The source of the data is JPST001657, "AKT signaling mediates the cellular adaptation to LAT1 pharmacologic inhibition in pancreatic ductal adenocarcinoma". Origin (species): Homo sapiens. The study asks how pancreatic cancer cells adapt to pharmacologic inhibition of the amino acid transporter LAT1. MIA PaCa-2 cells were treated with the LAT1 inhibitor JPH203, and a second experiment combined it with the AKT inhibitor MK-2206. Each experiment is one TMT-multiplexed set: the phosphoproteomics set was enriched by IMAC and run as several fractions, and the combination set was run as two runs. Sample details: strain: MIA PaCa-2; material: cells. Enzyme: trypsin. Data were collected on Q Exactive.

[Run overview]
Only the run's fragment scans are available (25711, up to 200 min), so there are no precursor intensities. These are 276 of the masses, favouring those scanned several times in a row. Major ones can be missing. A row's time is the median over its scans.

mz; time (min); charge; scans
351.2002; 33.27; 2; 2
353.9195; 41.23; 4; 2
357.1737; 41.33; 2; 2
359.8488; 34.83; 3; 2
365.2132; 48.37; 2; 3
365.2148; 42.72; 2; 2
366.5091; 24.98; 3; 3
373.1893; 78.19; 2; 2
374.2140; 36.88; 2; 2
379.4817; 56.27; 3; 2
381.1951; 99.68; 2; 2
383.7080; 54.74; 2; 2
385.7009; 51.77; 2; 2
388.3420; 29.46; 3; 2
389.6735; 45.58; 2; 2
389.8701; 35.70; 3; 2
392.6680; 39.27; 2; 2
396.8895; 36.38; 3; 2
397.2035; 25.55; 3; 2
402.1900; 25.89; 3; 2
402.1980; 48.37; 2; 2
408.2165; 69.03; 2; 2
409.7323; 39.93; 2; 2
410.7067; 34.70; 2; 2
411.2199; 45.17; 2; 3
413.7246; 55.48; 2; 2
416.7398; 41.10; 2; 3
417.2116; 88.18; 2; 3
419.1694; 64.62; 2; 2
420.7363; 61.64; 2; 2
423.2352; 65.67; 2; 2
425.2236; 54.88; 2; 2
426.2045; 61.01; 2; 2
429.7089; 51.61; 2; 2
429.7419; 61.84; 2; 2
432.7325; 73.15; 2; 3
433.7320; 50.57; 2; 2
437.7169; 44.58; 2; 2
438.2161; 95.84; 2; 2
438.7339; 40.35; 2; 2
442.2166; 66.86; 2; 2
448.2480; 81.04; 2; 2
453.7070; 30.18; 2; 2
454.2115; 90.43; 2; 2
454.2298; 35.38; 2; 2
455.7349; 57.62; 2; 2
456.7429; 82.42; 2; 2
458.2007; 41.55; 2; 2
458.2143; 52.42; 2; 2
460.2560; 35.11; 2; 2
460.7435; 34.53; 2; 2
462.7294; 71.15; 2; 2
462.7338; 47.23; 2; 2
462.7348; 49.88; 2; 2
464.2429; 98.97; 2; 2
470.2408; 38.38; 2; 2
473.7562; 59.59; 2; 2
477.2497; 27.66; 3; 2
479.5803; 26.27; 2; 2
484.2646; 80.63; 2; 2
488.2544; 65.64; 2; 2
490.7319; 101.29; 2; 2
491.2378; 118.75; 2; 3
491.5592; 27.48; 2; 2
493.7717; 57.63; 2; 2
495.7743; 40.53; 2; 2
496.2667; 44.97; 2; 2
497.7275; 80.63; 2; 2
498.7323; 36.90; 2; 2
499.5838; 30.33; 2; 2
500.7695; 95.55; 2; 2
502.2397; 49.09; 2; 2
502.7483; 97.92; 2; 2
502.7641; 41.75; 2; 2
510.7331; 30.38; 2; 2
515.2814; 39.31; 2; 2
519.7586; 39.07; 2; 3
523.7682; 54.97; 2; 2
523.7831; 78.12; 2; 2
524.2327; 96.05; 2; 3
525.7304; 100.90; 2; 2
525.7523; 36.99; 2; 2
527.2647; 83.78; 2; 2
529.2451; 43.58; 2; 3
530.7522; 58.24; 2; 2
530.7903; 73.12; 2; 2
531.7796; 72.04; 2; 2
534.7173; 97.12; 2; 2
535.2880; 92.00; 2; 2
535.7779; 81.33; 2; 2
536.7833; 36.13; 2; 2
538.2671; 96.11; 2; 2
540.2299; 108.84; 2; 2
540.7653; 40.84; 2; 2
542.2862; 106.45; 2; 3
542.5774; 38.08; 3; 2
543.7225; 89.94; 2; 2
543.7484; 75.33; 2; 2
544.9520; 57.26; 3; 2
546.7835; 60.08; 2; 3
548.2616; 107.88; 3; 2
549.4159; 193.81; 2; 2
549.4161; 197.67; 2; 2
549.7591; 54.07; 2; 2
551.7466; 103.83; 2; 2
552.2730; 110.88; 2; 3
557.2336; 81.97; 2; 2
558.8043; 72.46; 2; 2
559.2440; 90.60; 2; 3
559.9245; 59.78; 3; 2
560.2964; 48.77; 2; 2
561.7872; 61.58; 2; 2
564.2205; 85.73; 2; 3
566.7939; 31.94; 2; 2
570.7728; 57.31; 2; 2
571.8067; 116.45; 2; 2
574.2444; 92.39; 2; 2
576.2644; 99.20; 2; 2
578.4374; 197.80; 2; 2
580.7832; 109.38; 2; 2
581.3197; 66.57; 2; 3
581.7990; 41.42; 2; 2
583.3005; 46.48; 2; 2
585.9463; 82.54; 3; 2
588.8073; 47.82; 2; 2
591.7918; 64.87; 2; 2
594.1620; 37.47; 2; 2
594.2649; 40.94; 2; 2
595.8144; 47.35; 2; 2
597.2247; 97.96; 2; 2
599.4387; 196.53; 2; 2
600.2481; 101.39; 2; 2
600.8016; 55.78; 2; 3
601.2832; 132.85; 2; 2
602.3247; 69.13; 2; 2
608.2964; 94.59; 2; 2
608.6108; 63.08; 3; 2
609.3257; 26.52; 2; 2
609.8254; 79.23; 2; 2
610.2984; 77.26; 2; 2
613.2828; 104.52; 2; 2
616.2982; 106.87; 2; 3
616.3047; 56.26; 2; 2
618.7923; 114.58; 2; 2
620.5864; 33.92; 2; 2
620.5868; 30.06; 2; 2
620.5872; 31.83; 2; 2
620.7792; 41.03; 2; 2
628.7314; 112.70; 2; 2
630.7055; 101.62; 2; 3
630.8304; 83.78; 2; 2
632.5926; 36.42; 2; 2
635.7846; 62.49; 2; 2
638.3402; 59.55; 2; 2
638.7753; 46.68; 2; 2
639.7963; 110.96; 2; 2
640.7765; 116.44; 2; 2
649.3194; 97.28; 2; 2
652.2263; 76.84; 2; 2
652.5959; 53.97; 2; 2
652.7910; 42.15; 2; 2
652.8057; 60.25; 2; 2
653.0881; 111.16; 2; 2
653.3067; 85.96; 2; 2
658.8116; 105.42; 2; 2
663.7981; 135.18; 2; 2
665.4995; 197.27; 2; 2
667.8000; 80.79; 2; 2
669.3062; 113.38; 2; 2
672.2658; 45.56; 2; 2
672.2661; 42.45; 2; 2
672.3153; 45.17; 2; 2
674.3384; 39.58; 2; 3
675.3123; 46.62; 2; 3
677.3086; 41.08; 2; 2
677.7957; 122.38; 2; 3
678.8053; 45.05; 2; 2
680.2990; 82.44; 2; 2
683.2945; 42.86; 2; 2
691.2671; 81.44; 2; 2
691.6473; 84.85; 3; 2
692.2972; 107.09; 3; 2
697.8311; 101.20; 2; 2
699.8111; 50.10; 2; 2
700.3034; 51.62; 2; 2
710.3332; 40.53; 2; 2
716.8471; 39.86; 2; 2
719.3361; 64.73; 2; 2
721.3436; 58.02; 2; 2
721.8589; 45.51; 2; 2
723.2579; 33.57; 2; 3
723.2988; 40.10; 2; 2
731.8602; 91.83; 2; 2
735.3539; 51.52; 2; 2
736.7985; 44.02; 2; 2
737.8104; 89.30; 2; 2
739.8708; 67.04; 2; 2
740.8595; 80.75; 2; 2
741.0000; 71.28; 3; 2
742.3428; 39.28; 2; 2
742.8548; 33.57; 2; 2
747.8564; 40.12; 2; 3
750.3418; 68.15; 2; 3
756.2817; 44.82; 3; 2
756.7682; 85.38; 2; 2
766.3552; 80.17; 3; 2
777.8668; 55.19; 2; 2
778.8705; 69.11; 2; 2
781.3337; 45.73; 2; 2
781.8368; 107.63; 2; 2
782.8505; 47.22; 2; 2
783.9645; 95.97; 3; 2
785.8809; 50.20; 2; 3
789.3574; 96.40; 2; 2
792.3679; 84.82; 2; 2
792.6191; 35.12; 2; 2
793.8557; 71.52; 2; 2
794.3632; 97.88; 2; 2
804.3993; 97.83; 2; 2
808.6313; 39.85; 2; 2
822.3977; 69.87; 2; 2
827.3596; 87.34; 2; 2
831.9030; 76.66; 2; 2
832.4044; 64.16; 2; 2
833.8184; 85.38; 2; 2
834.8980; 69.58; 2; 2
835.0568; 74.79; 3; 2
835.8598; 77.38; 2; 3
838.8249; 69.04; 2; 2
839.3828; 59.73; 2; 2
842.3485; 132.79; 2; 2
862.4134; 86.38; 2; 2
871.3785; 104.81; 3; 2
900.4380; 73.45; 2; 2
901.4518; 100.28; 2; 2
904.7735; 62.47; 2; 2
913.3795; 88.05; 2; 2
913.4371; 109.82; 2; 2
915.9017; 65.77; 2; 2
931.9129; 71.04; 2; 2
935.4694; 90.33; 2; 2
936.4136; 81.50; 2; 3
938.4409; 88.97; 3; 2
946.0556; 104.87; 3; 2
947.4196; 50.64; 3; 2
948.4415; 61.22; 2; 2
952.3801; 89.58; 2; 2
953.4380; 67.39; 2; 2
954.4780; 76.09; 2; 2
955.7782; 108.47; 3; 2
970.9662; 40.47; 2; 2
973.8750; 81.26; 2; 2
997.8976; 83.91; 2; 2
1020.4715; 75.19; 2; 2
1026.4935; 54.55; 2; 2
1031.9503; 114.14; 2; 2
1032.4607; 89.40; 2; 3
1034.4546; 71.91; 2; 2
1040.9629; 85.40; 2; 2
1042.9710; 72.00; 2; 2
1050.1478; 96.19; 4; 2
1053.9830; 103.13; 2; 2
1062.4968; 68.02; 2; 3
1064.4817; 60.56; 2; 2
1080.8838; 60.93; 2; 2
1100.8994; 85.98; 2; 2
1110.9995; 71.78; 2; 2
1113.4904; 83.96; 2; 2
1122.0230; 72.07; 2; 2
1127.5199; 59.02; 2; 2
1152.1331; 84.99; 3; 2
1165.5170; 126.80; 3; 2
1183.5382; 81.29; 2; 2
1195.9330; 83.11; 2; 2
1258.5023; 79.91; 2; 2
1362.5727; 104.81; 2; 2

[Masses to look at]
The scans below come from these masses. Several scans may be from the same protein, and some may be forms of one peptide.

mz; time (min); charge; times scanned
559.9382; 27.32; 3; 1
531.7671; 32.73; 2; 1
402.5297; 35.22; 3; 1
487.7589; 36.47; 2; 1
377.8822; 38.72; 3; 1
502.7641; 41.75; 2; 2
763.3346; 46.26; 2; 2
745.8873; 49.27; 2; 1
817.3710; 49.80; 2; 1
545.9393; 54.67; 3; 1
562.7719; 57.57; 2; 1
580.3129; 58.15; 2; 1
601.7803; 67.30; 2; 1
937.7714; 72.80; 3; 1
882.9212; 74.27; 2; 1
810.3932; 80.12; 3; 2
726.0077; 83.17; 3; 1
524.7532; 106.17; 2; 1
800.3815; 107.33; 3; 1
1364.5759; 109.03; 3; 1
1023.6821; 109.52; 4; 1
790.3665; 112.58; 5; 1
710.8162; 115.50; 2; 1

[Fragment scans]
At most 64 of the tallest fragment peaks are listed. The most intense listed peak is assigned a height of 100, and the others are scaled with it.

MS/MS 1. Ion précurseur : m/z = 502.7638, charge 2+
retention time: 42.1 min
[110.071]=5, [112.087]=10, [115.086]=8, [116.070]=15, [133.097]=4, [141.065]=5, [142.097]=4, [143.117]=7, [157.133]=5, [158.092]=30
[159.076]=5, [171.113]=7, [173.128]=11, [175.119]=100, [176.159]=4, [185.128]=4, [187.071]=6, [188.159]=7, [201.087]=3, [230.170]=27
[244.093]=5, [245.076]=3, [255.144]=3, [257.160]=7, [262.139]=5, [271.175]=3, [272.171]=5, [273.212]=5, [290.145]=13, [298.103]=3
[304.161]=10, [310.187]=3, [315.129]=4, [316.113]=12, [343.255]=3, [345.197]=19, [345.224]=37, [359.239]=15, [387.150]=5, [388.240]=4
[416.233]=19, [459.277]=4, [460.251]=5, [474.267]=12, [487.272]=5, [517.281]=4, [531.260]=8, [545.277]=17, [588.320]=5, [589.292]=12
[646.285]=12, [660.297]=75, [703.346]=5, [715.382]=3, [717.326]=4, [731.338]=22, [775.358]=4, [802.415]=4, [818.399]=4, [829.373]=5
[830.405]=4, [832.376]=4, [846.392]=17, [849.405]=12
Peaks accounted for:
175.119 → y1 +R
345.224 → y3 +AV
460.251 → y4 +D
589.292 → y5 +E
345.197 → b1 +(tmt)-D
416.233 → b2 +A
545.277 → b3 +E
660.297 → b4 +D
731.338 → b5 +A
830.405 → b6 +V
158.092 → y1-NH3
257.160 → y2-NH3
388.240 → a2
517.281 → a3
703.346 → a5
802.415 → a6
143.117 → internal AV-CO
159.076 → internal DA-CO
171.113 → internal AV
187.071 → internal DA
201.087 → internal AE
245.076 → internal ED
298.103 → internal AED-H2O
316.113 → internal AED
387.150 → internal AEDA
112.087 → immonium R-NH3
230.170 → tag ion
Best candidate: (tmt)-DAEDAVR
Match probability: 0.99
Protein: Serine/arginine-rich splicing factor 7 (SRSF7, Q16629)

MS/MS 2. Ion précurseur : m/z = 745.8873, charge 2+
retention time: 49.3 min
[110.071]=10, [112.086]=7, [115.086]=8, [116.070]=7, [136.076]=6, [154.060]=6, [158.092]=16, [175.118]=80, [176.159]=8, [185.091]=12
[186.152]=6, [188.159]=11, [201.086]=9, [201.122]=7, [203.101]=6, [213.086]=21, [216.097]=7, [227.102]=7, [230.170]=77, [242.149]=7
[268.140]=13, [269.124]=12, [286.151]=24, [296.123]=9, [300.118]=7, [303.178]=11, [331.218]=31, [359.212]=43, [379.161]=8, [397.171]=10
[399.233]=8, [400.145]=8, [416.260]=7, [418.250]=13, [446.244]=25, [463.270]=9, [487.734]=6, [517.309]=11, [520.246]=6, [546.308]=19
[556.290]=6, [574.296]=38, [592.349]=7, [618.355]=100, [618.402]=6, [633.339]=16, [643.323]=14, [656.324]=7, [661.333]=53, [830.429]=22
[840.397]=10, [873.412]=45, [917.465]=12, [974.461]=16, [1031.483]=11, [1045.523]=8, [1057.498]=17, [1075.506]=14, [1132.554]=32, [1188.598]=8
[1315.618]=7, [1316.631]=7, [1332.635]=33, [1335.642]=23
Peaks accounted for:
175.118 → y1 +R
303.178 → y2 +Q
416.260 → y3 +I
517.309 → y4 +T
618.355 → y5 +T
830.429 → y7 +PD
917.465 → y8 +S
1045.523 → y9 +Q
1132.554 → y10 +S
359.212 → b1 +(tmt)-E
446.244 → b2 +S
574.296 → b3 +Q
661.333 → b4 +S
873.412 → b6 +PD
974.461 → b7 +T
1075.506 → b8 +T
1188.598 → b9 +I
158.092 → y1-NH3
286.151 → y2-NH3
399.233 → y3-NH3
556.290 → b3-H2O
643.323 → b4-H2O
1057.498 → b8-H2O
331.218 → a1
418.250 → a2
546.308 → a3
633.339 → a4
185.091 → internal SP
203.101 → internal TT
213.086 → internal PD
216.097 → internal SQ
242.149 → internal IQ
300.118 → internal SPD
656.324 → internal PDTTIQ
112.086 → immonium R-NH3
230.170 → tag ion
Best candidate: (tmt)-ESQSPDTTIQR
Match probability: 0.99
Protein: Transportin-1 (TNPO1, Q92973)

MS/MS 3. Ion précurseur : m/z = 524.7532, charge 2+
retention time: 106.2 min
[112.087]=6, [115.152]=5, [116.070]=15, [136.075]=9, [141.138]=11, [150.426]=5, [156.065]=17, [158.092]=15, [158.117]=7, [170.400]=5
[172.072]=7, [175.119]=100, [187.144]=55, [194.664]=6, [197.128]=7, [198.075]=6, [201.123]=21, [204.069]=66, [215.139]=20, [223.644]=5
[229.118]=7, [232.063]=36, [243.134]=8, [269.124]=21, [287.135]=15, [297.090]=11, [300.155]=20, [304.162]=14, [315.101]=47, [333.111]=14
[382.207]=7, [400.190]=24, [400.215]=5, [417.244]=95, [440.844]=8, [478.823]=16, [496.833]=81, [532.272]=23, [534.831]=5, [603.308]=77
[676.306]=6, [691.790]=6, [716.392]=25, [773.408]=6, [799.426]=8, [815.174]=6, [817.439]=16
Peaks accounted for: none
Best candidate: unidentified

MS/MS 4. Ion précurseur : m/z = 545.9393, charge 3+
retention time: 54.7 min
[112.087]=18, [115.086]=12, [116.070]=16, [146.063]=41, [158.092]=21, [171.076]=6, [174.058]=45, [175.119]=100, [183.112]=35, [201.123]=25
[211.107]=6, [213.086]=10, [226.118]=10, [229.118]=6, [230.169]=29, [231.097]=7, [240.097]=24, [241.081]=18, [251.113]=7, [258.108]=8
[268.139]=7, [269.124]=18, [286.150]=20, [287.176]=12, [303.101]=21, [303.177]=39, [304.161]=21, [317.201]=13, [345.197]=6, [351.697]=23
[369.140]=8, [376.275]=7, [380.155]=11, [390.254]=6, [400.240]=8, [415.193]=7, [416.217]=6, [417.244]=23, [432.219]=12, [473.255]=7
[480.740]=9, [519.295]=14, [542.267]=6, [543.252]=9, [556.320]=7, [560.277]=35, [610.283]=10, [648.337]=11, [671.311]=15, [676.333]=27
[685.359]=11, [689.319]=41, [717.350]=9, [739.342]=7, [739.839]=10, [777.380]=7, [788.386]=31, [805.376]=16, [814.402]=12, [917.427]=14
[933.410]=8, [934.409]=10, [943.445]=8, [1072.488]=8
Peaks accounted for:
175.119 → y1 +R
304.161 → y2 +E
417.244 → y3 +L
287.176 → y4^2 +R
351.697 → y5^2 +E
416.217 → y6^2 +E
480.740 → y7^2 +E
317.201 → b1 +(tmt)-S
676.333 → b4 +TEE
805.376 → b5 +E
934.409 → b6 +E
610.283 → b8^2 +ER
158.092 → y1-NH3
286.150 → y2-H2O
556.320 → y4-NH3
685.359 → y5-NH3
814.402 → y6-NH3
943.445 → y7-NH3
1072.488 → y8-NH3
400.240 → b2-H2O
390.254 → a2
519.295 → a3
648.337 → a4
777.380 → a5
415.193 → internal EER
112.087 → immonium R-NH3
230.169 → tag ion
Best candidate: (tmt)-STEEEEERLER
Match probability: 0.99
Protein: Carnosine N-methyltransferase (CARNMT1, Q8N4J0)

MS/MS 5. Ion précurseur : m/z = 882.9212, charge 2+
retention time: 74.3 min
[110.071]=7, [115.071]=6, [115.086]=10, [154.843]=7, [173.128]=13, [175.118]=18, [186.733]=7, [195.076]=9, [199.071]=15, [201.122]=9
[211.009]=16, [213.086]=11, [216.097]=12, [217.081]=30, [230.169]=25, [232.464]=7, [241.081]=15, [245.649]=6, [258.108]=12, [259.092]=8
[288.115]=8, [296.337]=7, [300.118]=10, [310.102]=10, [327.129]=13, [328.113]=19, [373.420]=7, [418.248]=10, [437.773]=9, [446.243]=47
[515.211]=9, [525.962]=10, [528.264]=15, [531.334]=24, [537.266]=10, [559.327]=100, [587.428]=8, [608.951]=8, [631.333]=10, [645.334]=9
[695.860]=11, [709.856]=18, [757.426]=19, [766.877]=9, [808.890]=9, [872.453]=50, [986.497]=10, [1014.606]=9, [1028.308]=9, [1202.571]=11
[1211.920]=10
Peaks accounted for:
446.243 → b2 +(tmt)-SE
559.327 → b3 +L
757.426 → b5 +PT
872.453 → b6 +D
986.497 → b7 +N
1202.571 → b9 +SE
216.097 → y2-H2O
217.081 → y2-NH3
418.248 → a2
531.334 → a3
173.128 → internal TV-CO
201.122 → internal TV
515.211 → internal PTDNS
230.169 → tag ion
Best candidate: (tmt)-SELPTDNSETVENT
Match probability: 0.80
Protein: 52 kDa repressor of the inhibitor of the protein kinase (THAP12, O43422), if the peptide is right

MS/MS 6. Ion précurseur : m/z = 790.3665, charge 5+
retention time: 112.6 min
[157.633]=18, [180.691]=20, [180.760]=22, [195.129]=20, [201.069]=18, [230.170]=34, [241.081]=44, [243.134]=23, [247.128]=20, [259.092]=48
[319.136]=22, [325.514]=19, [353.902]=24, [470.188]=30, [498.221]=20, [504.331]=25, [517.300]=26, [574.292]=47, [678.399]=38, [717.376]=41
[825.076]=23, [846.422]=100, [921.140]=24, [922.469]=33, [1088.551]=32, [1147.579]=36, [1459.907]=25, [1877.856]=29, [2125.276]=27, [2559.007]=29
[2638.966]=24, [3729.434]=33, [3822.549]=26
Peaks accounted for:
504.331 → y2 +QK(tmt)
678.399 → y4 +SS
922.469 → y6 +DE
1147.579 → y8 +PQ
574.292 → y8^2
517.300 → b3 +(tmt)-GMV
717.376 → b5 +AE
846.422 → b6 +E
1088.551 → b8 +IE
470.188 → internal PQDE
230.170 → tag ion
Best candidate: (tmt)-GMVAEEIEEEPAAGDDEELEEEAVPQDESSQK(tmt)
Match probability: 0.90
Protein: Small subunit processome component 20 homolog (UTP20, O75691)

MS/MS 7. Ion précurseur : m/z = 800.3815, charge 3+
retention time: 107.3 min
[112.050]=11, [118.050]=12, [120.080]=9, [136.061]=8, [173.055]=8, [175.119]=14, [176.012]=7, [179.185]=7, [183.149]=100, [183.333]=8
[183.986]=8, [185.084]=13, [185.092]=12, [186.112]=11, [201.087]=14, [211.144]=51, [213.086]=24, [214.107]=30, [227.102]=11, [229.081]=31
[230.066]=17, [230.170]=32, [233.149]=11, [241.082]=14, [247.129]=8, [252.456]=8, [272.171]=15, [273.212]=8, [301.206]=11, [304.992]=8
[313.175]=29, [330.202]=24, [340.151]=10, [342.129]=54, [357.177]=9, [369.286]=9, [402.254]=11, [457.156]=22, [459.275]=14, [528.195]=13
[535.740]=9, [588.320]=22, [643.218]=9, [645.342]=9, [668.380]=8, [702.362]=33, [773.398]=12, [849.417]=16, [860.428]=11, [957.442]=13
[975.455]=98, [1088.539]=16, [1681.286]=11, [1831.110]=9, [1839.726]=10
Peaks accounted for:
233.149 → y2 +IT
330.202 → y3 +P
301.206 → b1 +(tmt)-A
402.254 → b2 +T
459.275 → b3 +G
588.320 → b4 +E
645.342 → b5 +G
702.362 → b6 +G
773.398 → b7 +A
860.428 → b8 +S
975.455 → b9 +D
1088.539 → b10 +L
957.442 → b9-H2O
273.212 → a1
342.129 → internal PED
457.156 → internal EDPD
528.195 → internal PDEDA
230.170 → tag ion
Best candidate: (tmt)-ATGEGGASDLPEDPDEDAIPIT
Match probability: 0.99
Protein: E3 ubiquitin-protein ligase RNF113A (RNF113A, O15541)

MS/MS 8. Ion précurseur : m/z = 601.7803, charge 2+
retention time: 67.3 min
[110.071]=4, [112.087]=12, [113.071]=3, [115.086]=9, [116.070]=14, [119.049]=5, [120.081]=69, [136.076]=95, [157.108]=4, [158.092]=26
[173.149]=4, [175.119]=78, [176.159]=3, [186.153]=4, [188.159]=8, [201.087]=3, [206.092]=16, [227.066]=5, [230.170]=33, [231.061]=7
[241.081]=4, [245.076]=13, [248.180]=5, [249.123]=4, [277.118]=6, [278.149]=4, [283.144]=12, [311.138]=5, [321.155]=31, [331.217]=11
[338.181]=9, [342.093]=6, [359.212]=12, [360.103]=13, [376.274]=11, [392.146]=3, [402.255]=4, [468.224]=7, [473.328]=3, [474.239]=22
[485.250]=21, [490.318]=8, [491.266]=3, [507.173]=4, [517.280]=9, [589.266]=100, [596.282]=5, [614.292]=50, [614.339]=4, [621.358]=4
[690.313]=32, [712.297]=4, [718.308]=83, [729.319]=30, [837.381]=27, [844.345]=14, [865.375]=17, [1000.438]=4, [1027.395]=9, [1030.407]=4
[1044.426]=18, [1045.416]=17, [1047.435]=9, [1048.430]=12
Peaks accounted for:
175.119 → y1 +R
338.181 → y2 +Y
485.250 → y3 +F
614.292 → y4 +E
729.319 → y5 +D
844.345 → y6 +D
359.212 → b1 +(tmt)-E
474.239 → b2 +D
589.266 → b3 +D
718.308 → b4 +E
865.375 → b5 +F
157.108 → y1-H2O
158.092 → y1-NH3
321.155 → y2-NH3
468.224 → y3-NH3
596.282 → y4-H2O
712.297 → y5-NH3
331.217 → a1
690.313 → a4
837.381 → a5
227.066 → internal DE-H2O
231.061 → internal DD
245.076 → internal DE
249.123 → internal EF-CO
277.118 → internal EF
283.144 → internal FY-CO
311.138 → internal FY
342.093 → internal DDE-H2O
360.103 → internal DDE
392.146 → internal DEF
507.173 → internal DDEF
112.087 → immonium R-NH3
120.081 → immonium F
136.076 → immonium Y
230.170 → tag ion
Best candidate: (tmt)-EDDEFYR
Match probability: 0.99
Protein: Beta-1,4-galactosyltransferase 7 (B4GALT7, Q9UBV7)

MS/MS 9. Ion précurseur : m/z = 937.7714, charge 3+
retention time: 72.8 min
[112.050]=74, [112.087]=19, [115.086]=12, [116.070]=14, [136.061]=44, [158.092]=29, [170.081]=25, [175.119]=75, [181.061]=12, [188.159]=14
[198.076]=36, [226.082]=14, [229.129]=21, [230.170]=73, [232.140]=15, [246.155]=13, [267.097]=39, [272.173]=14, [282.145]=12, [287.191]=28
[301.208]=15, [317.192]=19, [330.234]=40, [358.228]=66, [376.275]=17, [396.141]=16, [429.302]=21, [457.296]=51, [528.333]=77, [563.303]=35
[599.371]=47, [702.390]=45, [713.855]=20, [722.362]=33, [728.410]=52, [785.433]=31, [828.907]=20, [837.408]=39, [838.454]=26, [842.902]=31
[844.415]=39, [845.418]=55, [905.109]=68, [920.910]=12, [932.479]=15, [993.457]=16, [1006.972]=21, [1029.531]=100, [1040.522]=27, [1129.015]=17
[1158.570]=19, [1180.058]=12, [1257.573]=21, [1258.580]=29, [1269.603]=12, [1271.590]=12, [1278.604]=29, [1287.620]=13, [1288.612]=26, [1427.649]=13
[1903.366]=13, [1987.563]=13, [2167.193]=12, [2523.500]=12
Peaks accounted for:
175.119 → y1 +R
246.155 → y2 +A
317.192 → y3 +A
702.390 → y7
932.479 → y9 +TE
1029.531 → y10 +P
1158.570 → y11 +E
1287.620 → y12 +E
722.362 → y13^2 +R
837.408 → y15^2 +TE
287.191 → b1 +(tmt)-G
358.228 → b2 +A
457.296 → b3 +V
528.333 → b4 +A
599.371 → b5 +A
728.410 → b6 +E
785.433 → b7 +G
158.092 → y1-NH3
229.129 → y2-NH3
1269.603 → y12-H2O
993.457 → y19-H3PO4^2
1129.015 → y22-H3PO4^2
838.454 → b8-H2O
1040.522 → b10-H3PO4
713.855 → b13-H3PO4^2
842.902 → b15-H3PO4^2
330.234 → a2
429.302 → a3
905.109 → precursor-H3PO4^3
112.087 → immonium R-NH3
230.170 → tag ion
Best candidate: (tmt)-GAVAAEGAS(ph)DTEREEPTESQGLAAR
Match probability: 0.98
Protein: PHD and RING finger domain-containing protein 1 (PHRF1, Q9P1Y6)

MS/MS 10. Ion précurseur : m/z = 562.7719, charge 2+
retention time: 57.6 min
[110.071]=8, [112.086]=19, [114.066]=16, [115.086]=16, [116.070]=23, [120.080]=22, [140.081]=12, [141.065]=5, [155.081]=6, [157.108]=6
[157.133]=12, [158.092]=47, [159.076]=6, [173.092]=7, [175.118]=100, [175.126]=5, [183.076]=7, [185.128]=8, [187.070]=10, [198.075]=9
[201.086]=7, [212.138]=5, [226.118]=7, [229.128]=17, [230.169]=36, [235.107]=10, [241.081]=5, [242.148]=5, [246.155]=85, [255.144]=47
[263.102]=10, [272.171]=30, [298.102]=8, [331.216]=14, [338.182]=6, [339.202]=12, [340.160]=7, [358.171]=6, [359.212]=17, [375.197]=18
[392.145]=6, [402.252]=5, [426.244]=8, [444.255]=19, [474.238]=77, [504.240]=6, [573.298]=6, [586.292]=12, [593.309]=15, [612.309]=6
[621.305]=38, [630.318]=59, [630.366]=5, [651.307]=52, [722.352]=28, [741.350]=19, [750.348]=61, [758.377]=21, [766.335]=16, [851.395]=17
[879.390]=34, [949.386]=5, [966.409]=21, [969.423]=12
Peaks accounted for:
175.118 → y1 +R
246.155 → y2 +A
375.197 → y3 +E
504.240 → y4 +E
651.307 → y5 +F
766.335 → y6 +D
359.212 → b1 +(tmt)-E
474.238 → b2 +D
621.305 → b3 +F
750.348 → b4 +E
879.390 → b5 +E
157.108 → y1-H2O
158.092 → y1-NH3
229.128 → y2-NH3
358.171 → y3-NH3
331.216 → a1
593.309 → a3
722.352 → a4
851.395 → a5
173.092 → internal EA-CO
183.076 → internal EA-H2O
201.086 → internal EA
235.107 → internal DF-CO
263.102 → internal DF
392.145 → internal DFE
112.086 → immonium R-NH3
120.080 → immonium F
230.169 → tag ion
Best candidate: (tmt)-EDFEEAR
Match probability: 0.90
Protein: Argininosuccinate synthase (ASS1, P00966)

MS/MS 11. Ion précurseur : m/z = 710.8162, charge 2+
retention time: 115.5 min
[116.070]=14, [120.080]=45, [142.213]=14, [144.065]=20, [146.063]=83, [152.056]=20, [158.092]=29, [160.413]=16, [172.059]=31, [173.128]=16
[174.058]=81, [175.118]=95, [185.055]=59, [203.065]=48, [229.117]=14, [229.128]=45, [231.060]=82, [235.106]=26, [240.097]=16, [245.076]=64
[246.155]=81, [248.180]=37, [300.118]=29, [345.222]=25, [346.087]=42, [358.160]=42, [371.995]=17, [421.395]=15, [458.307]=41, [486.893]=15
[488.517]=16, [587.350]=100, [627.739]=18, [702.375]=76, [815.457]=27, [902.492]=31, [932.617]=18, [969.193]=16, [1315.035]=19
Peaks accounted for:
175.118 → y1 +R
246.155 → y2 +A
345.222 → y3 +V
458.307 → y4 +L
587.350 → y5 +E
702.375 → y6 +D
815.457 → y7 +L
902.492 → y8 +S
174.058 → b1 +(ac)-M
158.092 → y1-NH3
229.128 → y2-NH3
146.063 → a1
185.055 → internal DS-H2O
203.065 → internal DS
229.117 → internal LD
231.060 → internal DD
245.076 → internal DE
346.087 → internal DDD
358.160 → internal LDE
Best candidate: (ac)-MDDDSLDELVAR
Match probability: 0.99
Protein: PHD and RING finger domain-containing protein 1 (PHRF1, Q9P1Y6)

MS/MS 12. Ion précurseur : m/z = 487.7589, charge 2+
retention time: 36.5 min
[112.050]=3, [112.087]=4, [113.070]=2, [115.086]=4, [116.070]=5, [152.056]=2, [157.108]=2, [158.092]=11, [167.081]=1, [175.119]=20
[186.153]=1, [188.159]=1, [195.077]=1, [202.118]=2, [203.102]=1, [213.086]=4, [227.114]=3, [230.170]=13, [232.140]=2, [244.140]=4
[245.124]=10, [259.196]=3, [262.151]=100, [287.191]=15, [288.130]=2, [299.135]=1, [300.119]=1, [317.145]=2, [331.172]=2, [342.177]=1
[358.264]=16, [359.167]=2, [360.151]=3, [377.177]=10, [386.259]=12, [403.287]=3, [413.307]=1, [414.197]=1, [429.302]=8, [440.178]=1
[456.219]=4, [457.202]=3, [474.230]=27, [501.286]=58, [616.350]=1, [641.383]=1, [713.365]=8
Peaks accounted for:
175.119 → y1 +R
262.151 → y2 +S
377.177 → y3 +N(deam)
474.230 → y4 +P
287.191 → b1 +(tmt)-G
386.259 → b2 +V
501.286 → b3 +D
713.365 → b5 +PN(deam)
157.108 → y1-H2O
158.092 → y1-NH3
244.140 → y2-H2O
245.124 → y2-NH3
359.167 → y3-H2O
360.151 → y3-NH3
456.219 → y4-H2O
457.202 → y4-NH3
259.196 → a1
358.264 → a2
213.086 → internal DP
300.119 → internal PN(deam)S
112.087 → immonium R-NH3
230.170 → tag ion
Best candidate: (tmt)-GVDPN(deam)SR
Match probability: 0.99
Protein: Jupiter microtubule associated homolog 1 (JPT1, Q9UK76)

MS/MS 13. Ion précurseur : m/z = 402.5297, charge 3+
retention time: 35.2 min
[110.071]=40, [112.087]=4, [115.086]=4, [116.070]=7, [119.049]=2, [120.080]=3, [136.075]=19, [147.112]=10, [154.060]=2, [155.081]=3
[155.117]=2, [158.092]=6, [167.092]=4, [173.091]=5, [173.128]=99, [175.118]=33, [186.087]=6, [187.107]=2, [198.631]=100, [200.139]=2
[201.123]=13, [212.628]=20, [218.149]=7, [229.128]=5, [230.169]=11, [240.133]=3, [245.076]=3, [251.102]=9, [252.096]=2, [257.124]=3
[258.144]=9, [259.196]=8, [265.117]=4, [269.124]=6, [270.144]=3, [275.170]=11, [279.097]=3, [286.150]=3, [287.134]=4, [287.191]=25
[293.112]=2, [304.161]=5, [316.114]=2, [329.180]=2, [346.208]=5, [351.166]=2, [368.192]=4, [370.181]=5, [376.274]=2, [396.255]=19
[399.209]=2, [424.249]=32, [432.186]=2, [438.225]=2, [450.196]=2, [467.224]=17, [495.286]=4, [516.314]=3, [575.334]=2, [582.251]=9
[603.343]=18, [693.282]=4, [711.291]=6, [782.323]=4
Peaks accounted for:
175.118 → y1 +R
304.161 → y2 +E
467.224 → y3 +Y
582.251 → y4 +D
711.291 → y5 +E
782.323 → y6 +A
287.191 → b1 +(tmt)-G
424.249 → b2 +H
212.628 → b2^2
495.286 → b3 +A
370.181 → b5^2 +ED
158.092 → y1-NH3
286.150 → y2-H2O
287.134 → y2-NH3
450.196 → y3-NH3
693.282 → y5-H2O
259.196 → a1
396.255 → a2
245.076 → internal ED
251.102 → internal DY-CO
265.117 → internal YE-CO
279.097 → internal DY
293.112 → internal YE
316.114 → internal AED
110.071 → immonium H
112.087 → immonium R-NH3
136.075 → immonium Y
230.169 → tag ion
Best candidate: (tmt)-GHAEDYER
Match probability: 0.99
Protein: Choline dehydrogenase, mitochondrial (CHDH, Q8NE62)

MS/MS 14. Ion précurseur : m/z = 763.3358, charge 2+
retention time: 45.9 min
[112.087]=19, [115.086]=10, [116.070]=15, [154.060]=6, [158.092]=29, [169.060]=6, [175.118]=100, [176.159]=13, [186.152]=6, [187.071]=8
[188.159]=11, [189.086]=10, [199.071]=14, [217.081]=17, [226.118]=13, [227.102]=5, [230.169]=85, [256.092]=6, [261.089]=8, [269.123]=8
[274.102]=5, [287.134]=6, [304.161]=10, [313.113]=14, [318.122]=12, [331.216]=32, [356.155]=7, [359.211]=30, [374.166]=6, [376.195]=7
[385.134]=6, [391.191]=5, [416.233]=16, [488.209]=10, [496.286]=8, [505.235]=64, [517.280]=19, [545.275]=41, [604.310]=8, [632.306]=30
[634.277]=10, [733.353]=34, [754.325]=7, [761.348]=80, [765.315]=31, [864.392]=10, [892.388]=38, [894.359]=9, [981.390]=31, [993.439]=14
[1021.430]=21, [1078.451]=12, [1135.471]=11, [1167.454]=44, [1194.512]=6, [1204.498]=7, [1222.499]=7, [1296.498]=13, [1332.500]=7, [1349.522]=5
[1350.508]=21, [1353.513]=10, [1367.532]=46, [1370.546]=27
Peaks accounted for:
175.118 → y1 +R
304.161 → y2 +E
391.191 → y3 +S
505.235 → y5 +GG
634.277 → y6 +E
765.315 → y7 +M
894.359 → y8 +E
981.390 → y9 +S
1167.454 → y11 +GE
359.211 → b1 +(tmt)-E
416.233 → b2 +G
545.275 → b3 +E
632.306 → b4 +S
761.348 → b5 +E
892.388 → b6 +M
1021.430 → b7 +E
1078.451 → b8 +G
1135.471 → b9 +G
1222.499 → b10 +S
158.092 → y1-NH3
287.134 → y2-NH3
374.166 → y3-NH3
488.209 → y5-NH3
1204.498 → b10-H2O
331.216 → a1
517.280 → a3
604.310 → a4
733.353 → a5
864.392 → a6
993.439 → a7
1194.512 → a10
754.325 → precursor-H2O^2
169.060 → internal GE-H2O
187.071 → internal GE
189.086 → internal ES-CO
199.071 → internal ES-H2O
217.081 → internal ES
256.092 → internal GES-H2O
261.089 → internal EM
274.102 → internal GES
112.087 → immonium R-NH3
230.169 → tag ion
Best candidate: (tmt)-EGESEMEGGSER
Match probability: 0.99
Protein: Transcription elongation factor A protein-like 4 (TCEAL4, Q96EI5)

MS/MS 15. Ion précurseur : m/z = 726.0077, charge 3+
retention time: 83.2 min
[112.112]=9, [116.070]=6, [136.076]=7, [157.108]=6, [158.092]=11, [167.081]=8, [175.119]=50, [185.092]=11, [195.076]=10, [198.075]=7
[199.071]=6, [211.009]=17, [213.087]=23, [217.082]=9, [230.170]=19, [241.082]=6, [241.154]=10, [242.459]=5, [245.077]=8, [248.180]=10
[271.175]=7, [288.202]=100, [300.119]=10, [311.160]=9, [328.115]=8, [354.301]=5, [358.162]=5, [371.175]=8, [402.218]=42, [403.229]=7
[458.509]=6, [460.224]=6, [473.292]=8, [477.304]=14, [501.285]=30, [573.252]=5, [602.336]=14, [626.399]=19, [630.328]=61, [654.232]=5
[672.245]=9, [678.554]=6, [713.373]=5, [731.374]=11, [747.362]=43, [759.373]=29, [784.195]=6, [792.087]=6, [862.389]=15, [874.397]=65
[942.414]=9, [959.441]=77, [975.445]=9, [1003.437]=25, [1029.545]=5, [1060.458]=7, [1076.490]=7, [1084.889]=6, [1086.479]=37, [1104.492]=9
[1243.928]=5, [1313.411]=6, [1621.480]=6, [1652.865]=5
Peaks accounted for:
175.119 → y1 +R
288.202 → y2 +I
403.229 → y3 +D
747.362 → y6 +SEQ
862.389 → y7 +D
959.441 → y8 +P
402.218 → b2 +(tmt)-GD
501.285 → b3 +V
630.328 → b4 +E
759.373 → b5 +E
874.397 → b6 +D
1003.437 → b7 +E
1104.492 → b8 +T
157.108 → y1-H2O
158.092 → y1-NH3
271.175 → y2-NH3
942.414 → y8-NH3
1086.479 → b8-H2O
473.292 → a3
602.336 → a4
731.374 → a5
975.445 → a7
1076.490 → a8
185.092 → internal PD-CO
199.071 → internal SE-H2O
213.087 → internal PD
217.082 → internal SE
245.077 → internal ED
300.119 → internal PDS
358.162 → internal VEE
672.245 → internal PDSEQD
230.170 → tag ion
Best candidate: (tmt)-GDVEEDETIPDSEQDIR
Match probability: 0.99
Protein: Transportin-1 (TNPO1, Q92973)

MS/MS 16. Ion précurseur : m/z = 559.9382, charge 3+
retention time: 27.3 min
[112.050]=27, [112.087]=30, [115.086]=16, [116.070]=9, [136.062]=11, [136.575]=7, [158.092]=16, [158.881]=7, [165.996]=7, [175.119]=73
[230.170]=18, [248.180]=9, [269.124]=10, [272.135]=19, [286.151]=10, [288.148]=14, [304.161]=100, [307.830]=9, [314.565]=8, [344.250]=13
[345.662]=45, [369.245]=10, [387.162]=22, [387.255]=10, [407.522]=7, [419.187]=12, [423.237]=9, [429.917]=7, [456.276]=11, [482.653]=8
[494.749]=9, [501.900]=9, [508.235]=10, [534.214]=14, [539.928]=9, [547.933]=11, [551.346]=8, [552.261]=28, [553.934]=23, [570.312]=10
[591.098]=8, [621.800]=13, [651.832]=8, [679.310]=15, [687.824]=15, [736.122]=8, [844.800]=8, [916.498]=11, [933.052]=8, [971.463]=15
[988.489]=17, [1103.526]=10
Peaks accounted for:
175.119 → y1 +R
304.161 → y2 +E
419.187 → y3 +D
288.148 → y4^2 +R
345.662 → y5^2 +D
988.489 → b7
494.749 → b7^2
1103.526 → b8 +D
552.261 → b8^2
687.824 → b10^2 +RD
158.092 → y1-NH3
286.151 → y2-H2O
456.276 → b2-NH3
971.463 → b7-NH3
621.800 → b9-NH3^2
679.310 → b10-NH3^2
553.934 → precursor-H2O^3
272.135 → internal DR
387.162 → internal DDR
112.087 → immonium R-NH3
230.170 → tag ion
Best candidate: (tmt)-RSPSSEDDRDER
Match probability: 0.90
Protein: Katanin p80 WD40 repeat-containing subunit B1 (KATNB1, Q9BVA0)

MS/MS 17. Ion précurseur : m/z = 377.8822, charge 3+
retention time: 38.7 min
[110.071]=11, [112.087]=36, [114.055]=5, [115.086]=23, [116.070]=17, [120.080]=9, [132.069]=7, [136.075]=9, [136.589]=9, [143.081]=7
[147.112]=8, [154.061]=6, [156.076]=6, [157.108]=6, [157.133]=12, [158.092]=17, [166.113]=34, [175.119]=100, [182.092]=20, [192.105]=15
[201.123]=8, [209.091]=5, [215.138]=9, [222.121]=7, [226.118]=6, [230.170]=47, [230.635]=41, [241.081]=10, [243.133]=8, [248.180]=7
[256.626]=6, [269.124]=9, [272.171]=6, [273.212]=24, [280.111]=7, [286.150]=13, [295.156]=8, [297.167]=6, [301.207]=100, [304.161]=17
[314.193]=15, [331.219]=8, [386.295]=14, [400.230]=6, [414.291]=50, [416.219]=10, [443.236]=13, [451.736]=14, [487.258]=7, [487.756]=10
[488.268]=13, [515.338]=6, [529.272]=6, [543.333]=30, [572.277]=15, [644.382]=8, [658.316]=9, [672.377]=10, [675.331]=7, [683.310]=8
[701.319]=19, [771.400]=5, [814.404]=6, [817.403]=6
Peaks accounted for:
175.119 → y1 +R
331.219 → y2 +R
166.113 → y2^2
230.635 → y3^2 +E
295.156 → y4^2 +E
416.219 → y6^2 +LE
301.207 → b1 +(tmt)-A
414.291 → b2 +L
543.333 → b3 +E
672.377 → b4 +E
157.108 → y1-H2O
158.092 → y1-NH3
314.193 → y2-NH3
443.236 → y3-NH3
222.121 → y3-NH3^2
572.277 → y4-NH3
286.150 → y4-H2O^2
701.319 → y5-NH3
814.404 → y6-NH3
273.212 → a1
386.295 → a2
515.338 → a3
644.382 → a4
215.138 → internal LE-CO
243.133 → internal LE
112.087 → immonium R-NH3
230.170 → tag ion
Best candidate: (tmt)-ALEEERR
Match probability: 0.99
Protein: Pleckstrin homology-like domain family B member 1 (PHLDB1, Q86UU1) (or a close relative)

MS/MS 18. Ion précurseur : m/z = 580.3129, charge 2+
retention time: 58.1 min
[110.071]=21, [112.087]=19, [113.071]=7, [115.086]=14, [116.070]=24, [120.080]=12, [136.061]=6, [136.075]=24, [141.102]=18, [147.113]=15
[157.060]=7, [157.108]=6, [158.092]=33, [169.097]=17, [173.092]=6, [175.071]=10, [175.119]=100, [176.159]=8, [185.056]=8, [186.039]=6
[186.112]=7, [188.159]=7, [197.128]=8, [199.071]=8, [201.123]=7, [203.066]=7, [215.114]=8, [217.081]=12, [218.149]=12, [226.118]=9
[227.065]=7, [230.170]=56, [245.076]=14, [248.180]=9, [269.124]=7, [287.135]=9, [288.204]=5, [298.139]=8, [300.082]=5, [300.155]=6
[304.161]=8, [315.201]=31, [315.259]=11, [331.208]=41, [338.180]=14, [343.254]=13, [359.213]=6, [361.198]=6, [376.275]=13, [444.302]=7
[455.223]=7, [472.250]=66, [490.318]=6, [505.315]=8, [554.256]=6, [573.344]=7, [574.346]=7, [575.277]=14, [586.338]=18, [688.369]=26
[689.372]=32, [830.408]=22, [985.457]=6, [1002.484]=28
Peaks accounted for:
175.119 → y1 +R
304.161 → y2 +E
472.250 → y4 +PA
343.254 → b1 +(tmt)-L
444.302 → b2 +T
573.344 → b3 +E
688.369 → b4 +D
157.108 → y1-H2O
158.092 → y1-NH3
287.135 → y2-NH3
455.223 → y4-NH3
315.259 → a1
298.139 → internal PAE
112.087 → immonium R-NH3
230.170 → tag ion
Best candidate: (tmt)-LTEDPAER
Match probability: 0.99
Protein: Choline dehydrogenase, mitochondrial (CHDH, Q8NE62)

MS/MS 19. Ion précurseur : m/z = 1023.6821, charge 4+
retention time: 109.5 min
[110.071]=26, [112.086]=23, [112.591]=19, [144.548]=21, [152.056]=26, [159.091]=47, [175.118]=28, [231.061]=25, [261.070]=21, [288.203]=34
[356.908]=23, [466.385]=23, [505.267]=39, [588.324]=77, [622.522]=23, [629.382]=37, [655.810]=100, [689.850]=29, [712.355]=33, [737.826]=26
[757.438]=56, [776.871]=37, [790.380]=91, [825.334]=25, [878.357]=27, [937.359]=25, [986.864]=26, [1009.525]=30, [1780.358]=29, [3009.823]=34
Peaks accounted for:
175.118 → y1 +R
288.203 → y2 +L
588.324 → y4 +WN
790.380 → y6 +SD
629.382 → b4
757.438 → b5 +Q
1009.525 → b7 +HD
505.267 → b7^2
655.810 → b10^2 +EDG
712.355 → b11^2 +I
776.871 → b12^2 +E
231.061 → internal DD
110.071 → immonium H
112.086 → immonium R-NH3
159.091 → immonium W
Best candidate: (tmt)-TVAQQHDEDGIEEEDDDDDEIDDDDTISDWNLR
Match probability: 0.90
Protein: Transportin-1 (TNPO1, Q92973)

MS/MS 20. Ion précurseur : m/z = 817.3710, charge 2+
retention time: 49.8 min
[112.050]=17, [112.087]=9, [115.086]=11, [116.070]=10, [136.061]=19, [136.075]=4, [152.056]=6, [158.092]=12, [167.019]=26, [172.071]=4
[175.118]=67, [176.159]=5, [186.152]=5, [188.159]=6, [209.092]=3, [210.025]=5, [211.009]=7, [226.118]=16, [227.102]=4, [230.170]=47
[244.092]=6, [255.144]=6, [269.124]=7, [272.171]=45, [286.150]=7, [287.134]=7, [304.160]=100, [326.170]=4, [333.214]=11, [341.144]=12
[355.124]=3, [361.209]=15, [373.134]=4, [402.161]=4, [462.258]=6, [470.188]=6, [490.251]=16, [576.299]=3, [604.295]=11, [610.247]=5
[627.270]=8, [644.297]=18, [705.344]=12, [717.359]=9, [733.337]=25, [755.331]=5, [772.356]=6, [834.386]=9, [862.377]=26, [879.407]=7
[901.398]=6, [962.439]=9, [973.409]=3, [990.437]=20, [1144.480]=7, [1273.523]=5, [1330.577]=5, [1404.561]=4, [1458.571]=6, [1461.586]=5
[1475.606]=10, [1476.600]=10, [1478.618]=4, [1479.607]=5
Peaks accounted for:
175.118 → y1 +R
304.160 → y2 +E
644.297 → y5 +PQD
772.356 → y6 +Q
901.398 → y7 +E
1144.480 → y9 +NE
1273.523 → y10 +E
361.209 → b1 +(tmt)-M
490.251 → b2 +E
604.295 → b3 +N
733.337 → b4 +E
862.377 → b5 +E
990.437 → b6 +Q
1330.577 → b9 +PQD
158.092 → y1-NH3
286.150 → y2-H2O
287.134 → y2-NH3
402.161 → y3-NH3
627.270 → y5-NH3
755.331 → y6-NH3
973.409 → b6-NH3
333.214 → a1
462.258 → a2
576.299 → a3
705.344 → a4
834.386 → a5
962.439 → a6
226.118 → internal QP
244.092 → internal EN
341.144 → internal PQD
355.124 → internal ENE-H2O
373.134 → internal ENE
470.188 → internal PQDE
112.087 → immonium R-NH3
230.170 → tag ion
Best candidate: (tmt)-MENEEQPQDER
Match probability: 0.99
Protein: Transcription elongation factor A protein-like 4 (TCEAL4, Q96EI5)

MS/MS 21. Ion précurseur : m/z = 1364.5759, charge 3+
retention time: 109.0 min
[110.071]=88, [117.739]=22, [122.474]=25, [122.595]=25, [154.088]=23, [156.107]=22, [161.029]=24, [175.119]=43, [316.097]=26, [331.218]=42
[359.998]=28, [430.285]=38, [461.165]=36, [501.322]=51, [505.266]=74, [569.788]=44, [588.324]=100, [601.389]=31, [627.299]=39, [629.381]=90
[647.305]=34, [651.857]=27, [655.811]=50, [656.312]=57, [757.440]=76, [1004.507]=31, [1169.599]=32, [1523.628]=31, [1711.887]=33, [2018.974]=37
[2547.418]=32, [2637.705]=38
The same neutral mass as scan 19, at another charge and at about the same time. Recurring here: that scan's b4, b5, b7^2, b10^2, y1 and y4.
Peaks accounted for:
175.119 → y1 +R
588.324 → y4 +WNL
1004.507 → y8
331.218 → b1 +(tmt)-T
430.285 → b2 +V
501.322 → b3 +A
629.381 → b4 +Q
757.440 → b5 +Q
505.266 → b7^2 +HD
569.788 → b8^2 +E
627.299 → b9^2 +D
655.811 → b10^2 +G
601.389 → a4
110.071 → immonium H
656.312 → b10^2 13C
Best candidate: (tmt)-TVAQQHDEDGIEEEDDDDDEIDDDDTISDWNLR
Match probability: 0.90
Protein: Transportin-1 (TNPO1, Q92973)

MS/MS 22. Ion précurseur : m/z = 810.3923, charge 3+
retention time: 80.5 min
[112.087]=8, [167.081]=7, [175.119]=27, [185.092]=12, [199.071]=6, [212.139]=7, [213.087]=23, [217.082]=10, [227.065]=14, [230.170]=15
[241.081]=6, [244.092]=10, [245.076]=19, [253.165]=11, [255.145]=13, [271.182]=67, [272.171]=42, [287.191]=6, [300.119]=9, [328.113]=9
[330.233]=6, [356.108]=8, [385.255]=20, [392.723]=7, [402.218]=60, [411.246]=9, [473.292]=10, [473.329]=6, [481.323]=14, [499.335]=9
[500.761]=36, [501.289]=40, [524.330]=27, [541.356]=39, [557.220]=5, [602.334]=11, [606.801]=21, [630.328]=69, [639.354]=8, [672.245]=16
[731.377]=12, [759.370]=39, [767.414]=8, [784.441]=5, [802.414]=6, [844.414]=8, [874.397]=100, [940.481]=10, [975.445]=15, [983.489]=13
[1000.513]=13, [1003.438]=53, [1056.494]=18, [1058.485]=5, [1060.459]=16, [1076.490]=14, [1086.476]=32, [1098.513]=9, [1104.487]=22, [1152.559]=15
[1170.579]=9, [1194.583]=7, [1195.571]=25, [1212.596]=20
Relative to scan 15, this peptide measures about 253.15 Da heavier. Recurring here: scan 15's b2, b3, b4, b5, b6, b7, b8 and y1. Shifted by that mass: that scan's y2 to 541.356 (y4 here), y6 to 1000.513 (y8 here), y8 to 1212.596 (y10 here).
Peaks accounted for:
175.119 → y1 +R
272.171 → y2 +P
541.356 → y4 +IR
271.182 → y4^2
784.441 → y6 +QD
392.723 → y6^2
1000.513 → y8 +SE
500.761 → y8^2
1212.596 → y10 +PD
606.801 → y10^2
287.191 → b1 +(tmt)-G
402.218 → b2 +D
501.289 → b3 +V
630.328 → b4 +E
759.370 → b5 +E
874.397 → b6 +D
1003.438 → b7 +E
1104.487 → b8 +T
255.145 → y2-NH3
411.246 → y3-NH3
524.330 → y4-NH3
639.354 → y5-NH3
767.414 → y6-NH3
983.489 → y8-NH3
1098.513 → y9-NH3
1194.583 → y10-H2O
1195.571 → y10-NH3
1086.476 → b8-H2O
473.292 → a3
602.334 → a4
731.377 → a5
975.445 → a7
1076.490 → a8
185.092 → internal PD-CO
199.071 → internal SE-H2O
213.087 → internal PD
217.082 → internal SE
227.065 → internal ED-H2O
244.092 → internal QD
245.076 → internal ED
300.119 → internal PDS
557.220 → internal PDSEQ
672.245 → internal PDSEQD
112.087 → immonium R-NH3
230.170 → tag ion
Best candidate: (tmt)-GDVEEDETIPDSEQDIRPR
Match probability: 0.99
Protein: Transportin-1 (TNPO1, Q92973)

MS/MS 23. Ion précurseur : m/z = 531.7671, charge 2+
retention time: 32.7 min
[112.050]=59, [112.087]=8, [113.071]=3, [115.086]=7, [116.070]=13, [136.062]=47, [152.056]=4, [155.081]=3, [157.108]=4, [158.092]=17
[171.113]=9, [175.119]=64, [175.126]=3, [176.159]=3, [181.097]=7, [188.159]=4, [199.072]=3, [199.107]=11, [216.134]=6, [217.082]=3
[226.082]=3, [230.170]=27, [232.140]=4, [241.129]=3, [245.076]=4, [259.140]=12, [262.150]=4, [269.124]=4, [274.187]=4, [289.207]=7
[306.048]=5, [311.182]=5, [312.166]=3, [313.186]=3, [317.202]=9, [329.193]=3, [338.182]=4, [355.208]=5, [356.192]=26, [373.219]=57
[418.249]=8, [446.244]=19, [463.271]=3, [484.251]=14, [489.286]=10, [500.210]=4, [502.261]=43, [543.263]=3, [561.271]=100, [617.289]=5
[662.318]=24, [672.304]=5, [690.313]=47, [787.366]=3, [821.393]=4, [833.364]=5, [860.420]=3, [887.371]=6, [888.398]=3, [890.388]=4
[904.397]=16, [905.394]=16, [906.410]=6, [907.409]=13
Peaks accounted for:
175.119 → y1 +R
373.219 → y3 +PT
502.261 → y4 +E
617.289 → y5 +D
317.202 → b1 +(tmt)-S
446.244 → b2 +E
561.271 → b3 +D
690.313 → b4 +E
787.366 → b5 +P
157.108 → y1-H2O
158.092 → y1-NH3
259.140 → y2-NH3
355.208 → y3-H2O
356.192 → y3-NH3
484.251 → y4-H2O
543.263 → b3-H2O
672.304 → b4-H2O
289.207 → a1
418.249 → a2
662.318 → a4
171.113 → internal PT-CO
181.097 → internal PT-H2O
199.107 → internal PT
217.082 → internal ED-CO
245.076 → internal ED
112.087 → immonium R-NH3
230.170 → tag ion
Best candidate: (tmt)-SEDEPTR
Match probability: 0.99
Protein: Transportin-1 (TNPO1, Q92973) (or a close relative)

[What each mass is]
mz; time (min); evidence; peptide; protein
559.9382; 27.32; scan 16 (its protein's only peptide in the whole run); (tmt)-RSPSSEDDRDER; KATNB1 (rests on one peptide)
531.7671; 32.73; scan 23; (tmt)-SEDEPTR; TNPO1 (or a close relative)
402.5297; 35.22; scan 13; (tmt)-GHAEDYER; CHDH
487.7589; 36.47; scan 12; (tmt)-GVDPN(deam)SR; JPT1
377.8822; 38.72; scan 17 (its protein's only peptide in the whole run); (tmt)-ALEEERR; PHLDB1 (or a close relative) (rests on one peptide)
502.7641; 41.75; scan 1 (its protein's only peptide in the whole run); (tmt)-DAEDAVR; SRSF7 (rests on one peptide)
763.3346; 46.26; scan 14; (tmt)-EGESEMEGGSER; TCEAL4
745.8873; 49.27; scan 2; (tmt)-ESQSPDTTIQR; TNPO1
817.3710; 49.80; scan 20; (tmt)-MENEEQPQDER; TCEAL4
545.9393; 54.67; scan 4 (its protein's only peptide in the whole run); (tmt)-STEEEEERLER; CARNMT1 (rests on one peptide)
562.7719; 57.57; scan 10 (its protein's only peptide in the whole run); (tmt)-EDFEEAR; ASS1 (rests on one peptide)
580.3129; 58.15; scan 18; (tmt)-LTEDPAER; CHDH
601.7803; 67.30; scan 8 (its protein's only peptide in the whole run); (tmt)-EDDEFYR; B4GALT7 (rests on one peptide)
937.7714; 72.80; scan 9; (tmt)-GAVAAEGAS(ph)DTEREEPTESQGLAAR; PHRF1
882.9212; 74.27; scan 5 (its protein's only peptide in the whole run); (tmt)-SELPTDNSETVENT (uncertain); THAP12, if the peptide is right (rests on one peptide)
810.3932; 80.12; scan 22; (tmt)-GDVEEDETIPDSEQDIRPR; TNPO1
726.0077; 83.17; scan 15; (tmt)-GDVEEDETIPDSEQDIR; TNPO1
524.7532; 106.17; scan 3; unknown; -
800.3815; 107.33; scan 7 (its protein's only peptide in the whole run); (tmt)-ATGEGGASDLPEDPDEDAIPIT; RNF113A (rests on one peptide)
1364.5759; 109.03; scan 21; (tmt)-TVAQQHDEDGIEEEDDDDDEIDDDDTISDWNLR; TNPO1
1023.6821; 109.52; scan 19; (tmt)-TVAQQHDEDGIEEEDDDDDEIDDDDTISDWNLR; TNPO1
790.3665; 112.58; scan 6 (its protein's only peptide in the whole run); (tmt)-GMVAEEIEEEPAAGDDEELEEEAVPQDESSQK(tmt); UTP20 (rests on one peptide)
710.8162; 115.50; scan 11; (ac)-MDDDSLDELVAR; PHRF1

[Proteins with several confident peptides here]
- Scans 2, 15, 19, 21, 22 and 23: 5 peptides of Transportin-1 (TNPO1, Q92973). These scans cover residues 29-39, 67-73, 328-346 and 352-384 of its 898 residues. 1 of the peptides could also come from a close relative.
- Scans 9 and 11: 2 peptides of PHD and RING finger domain-containing protein 1 (PHRF1, Q9P1Y6). These scans cover residues 1-12 and 907-931 of its 1649 residues.
- Scans 13 and 18: 2 peptides of Choline dehydrogenase, mitochondrial (CHDH, Q8NE62). These scans cover residues 59-66 and 142-149 of its 594 residues.
- Scans 14 and 20: 2 peptides of Transcription elongation factor A protein-like 4 (TCEAL4, Q96EI5). These scans cover residues 18-28 and 79-90 of its 215 residues.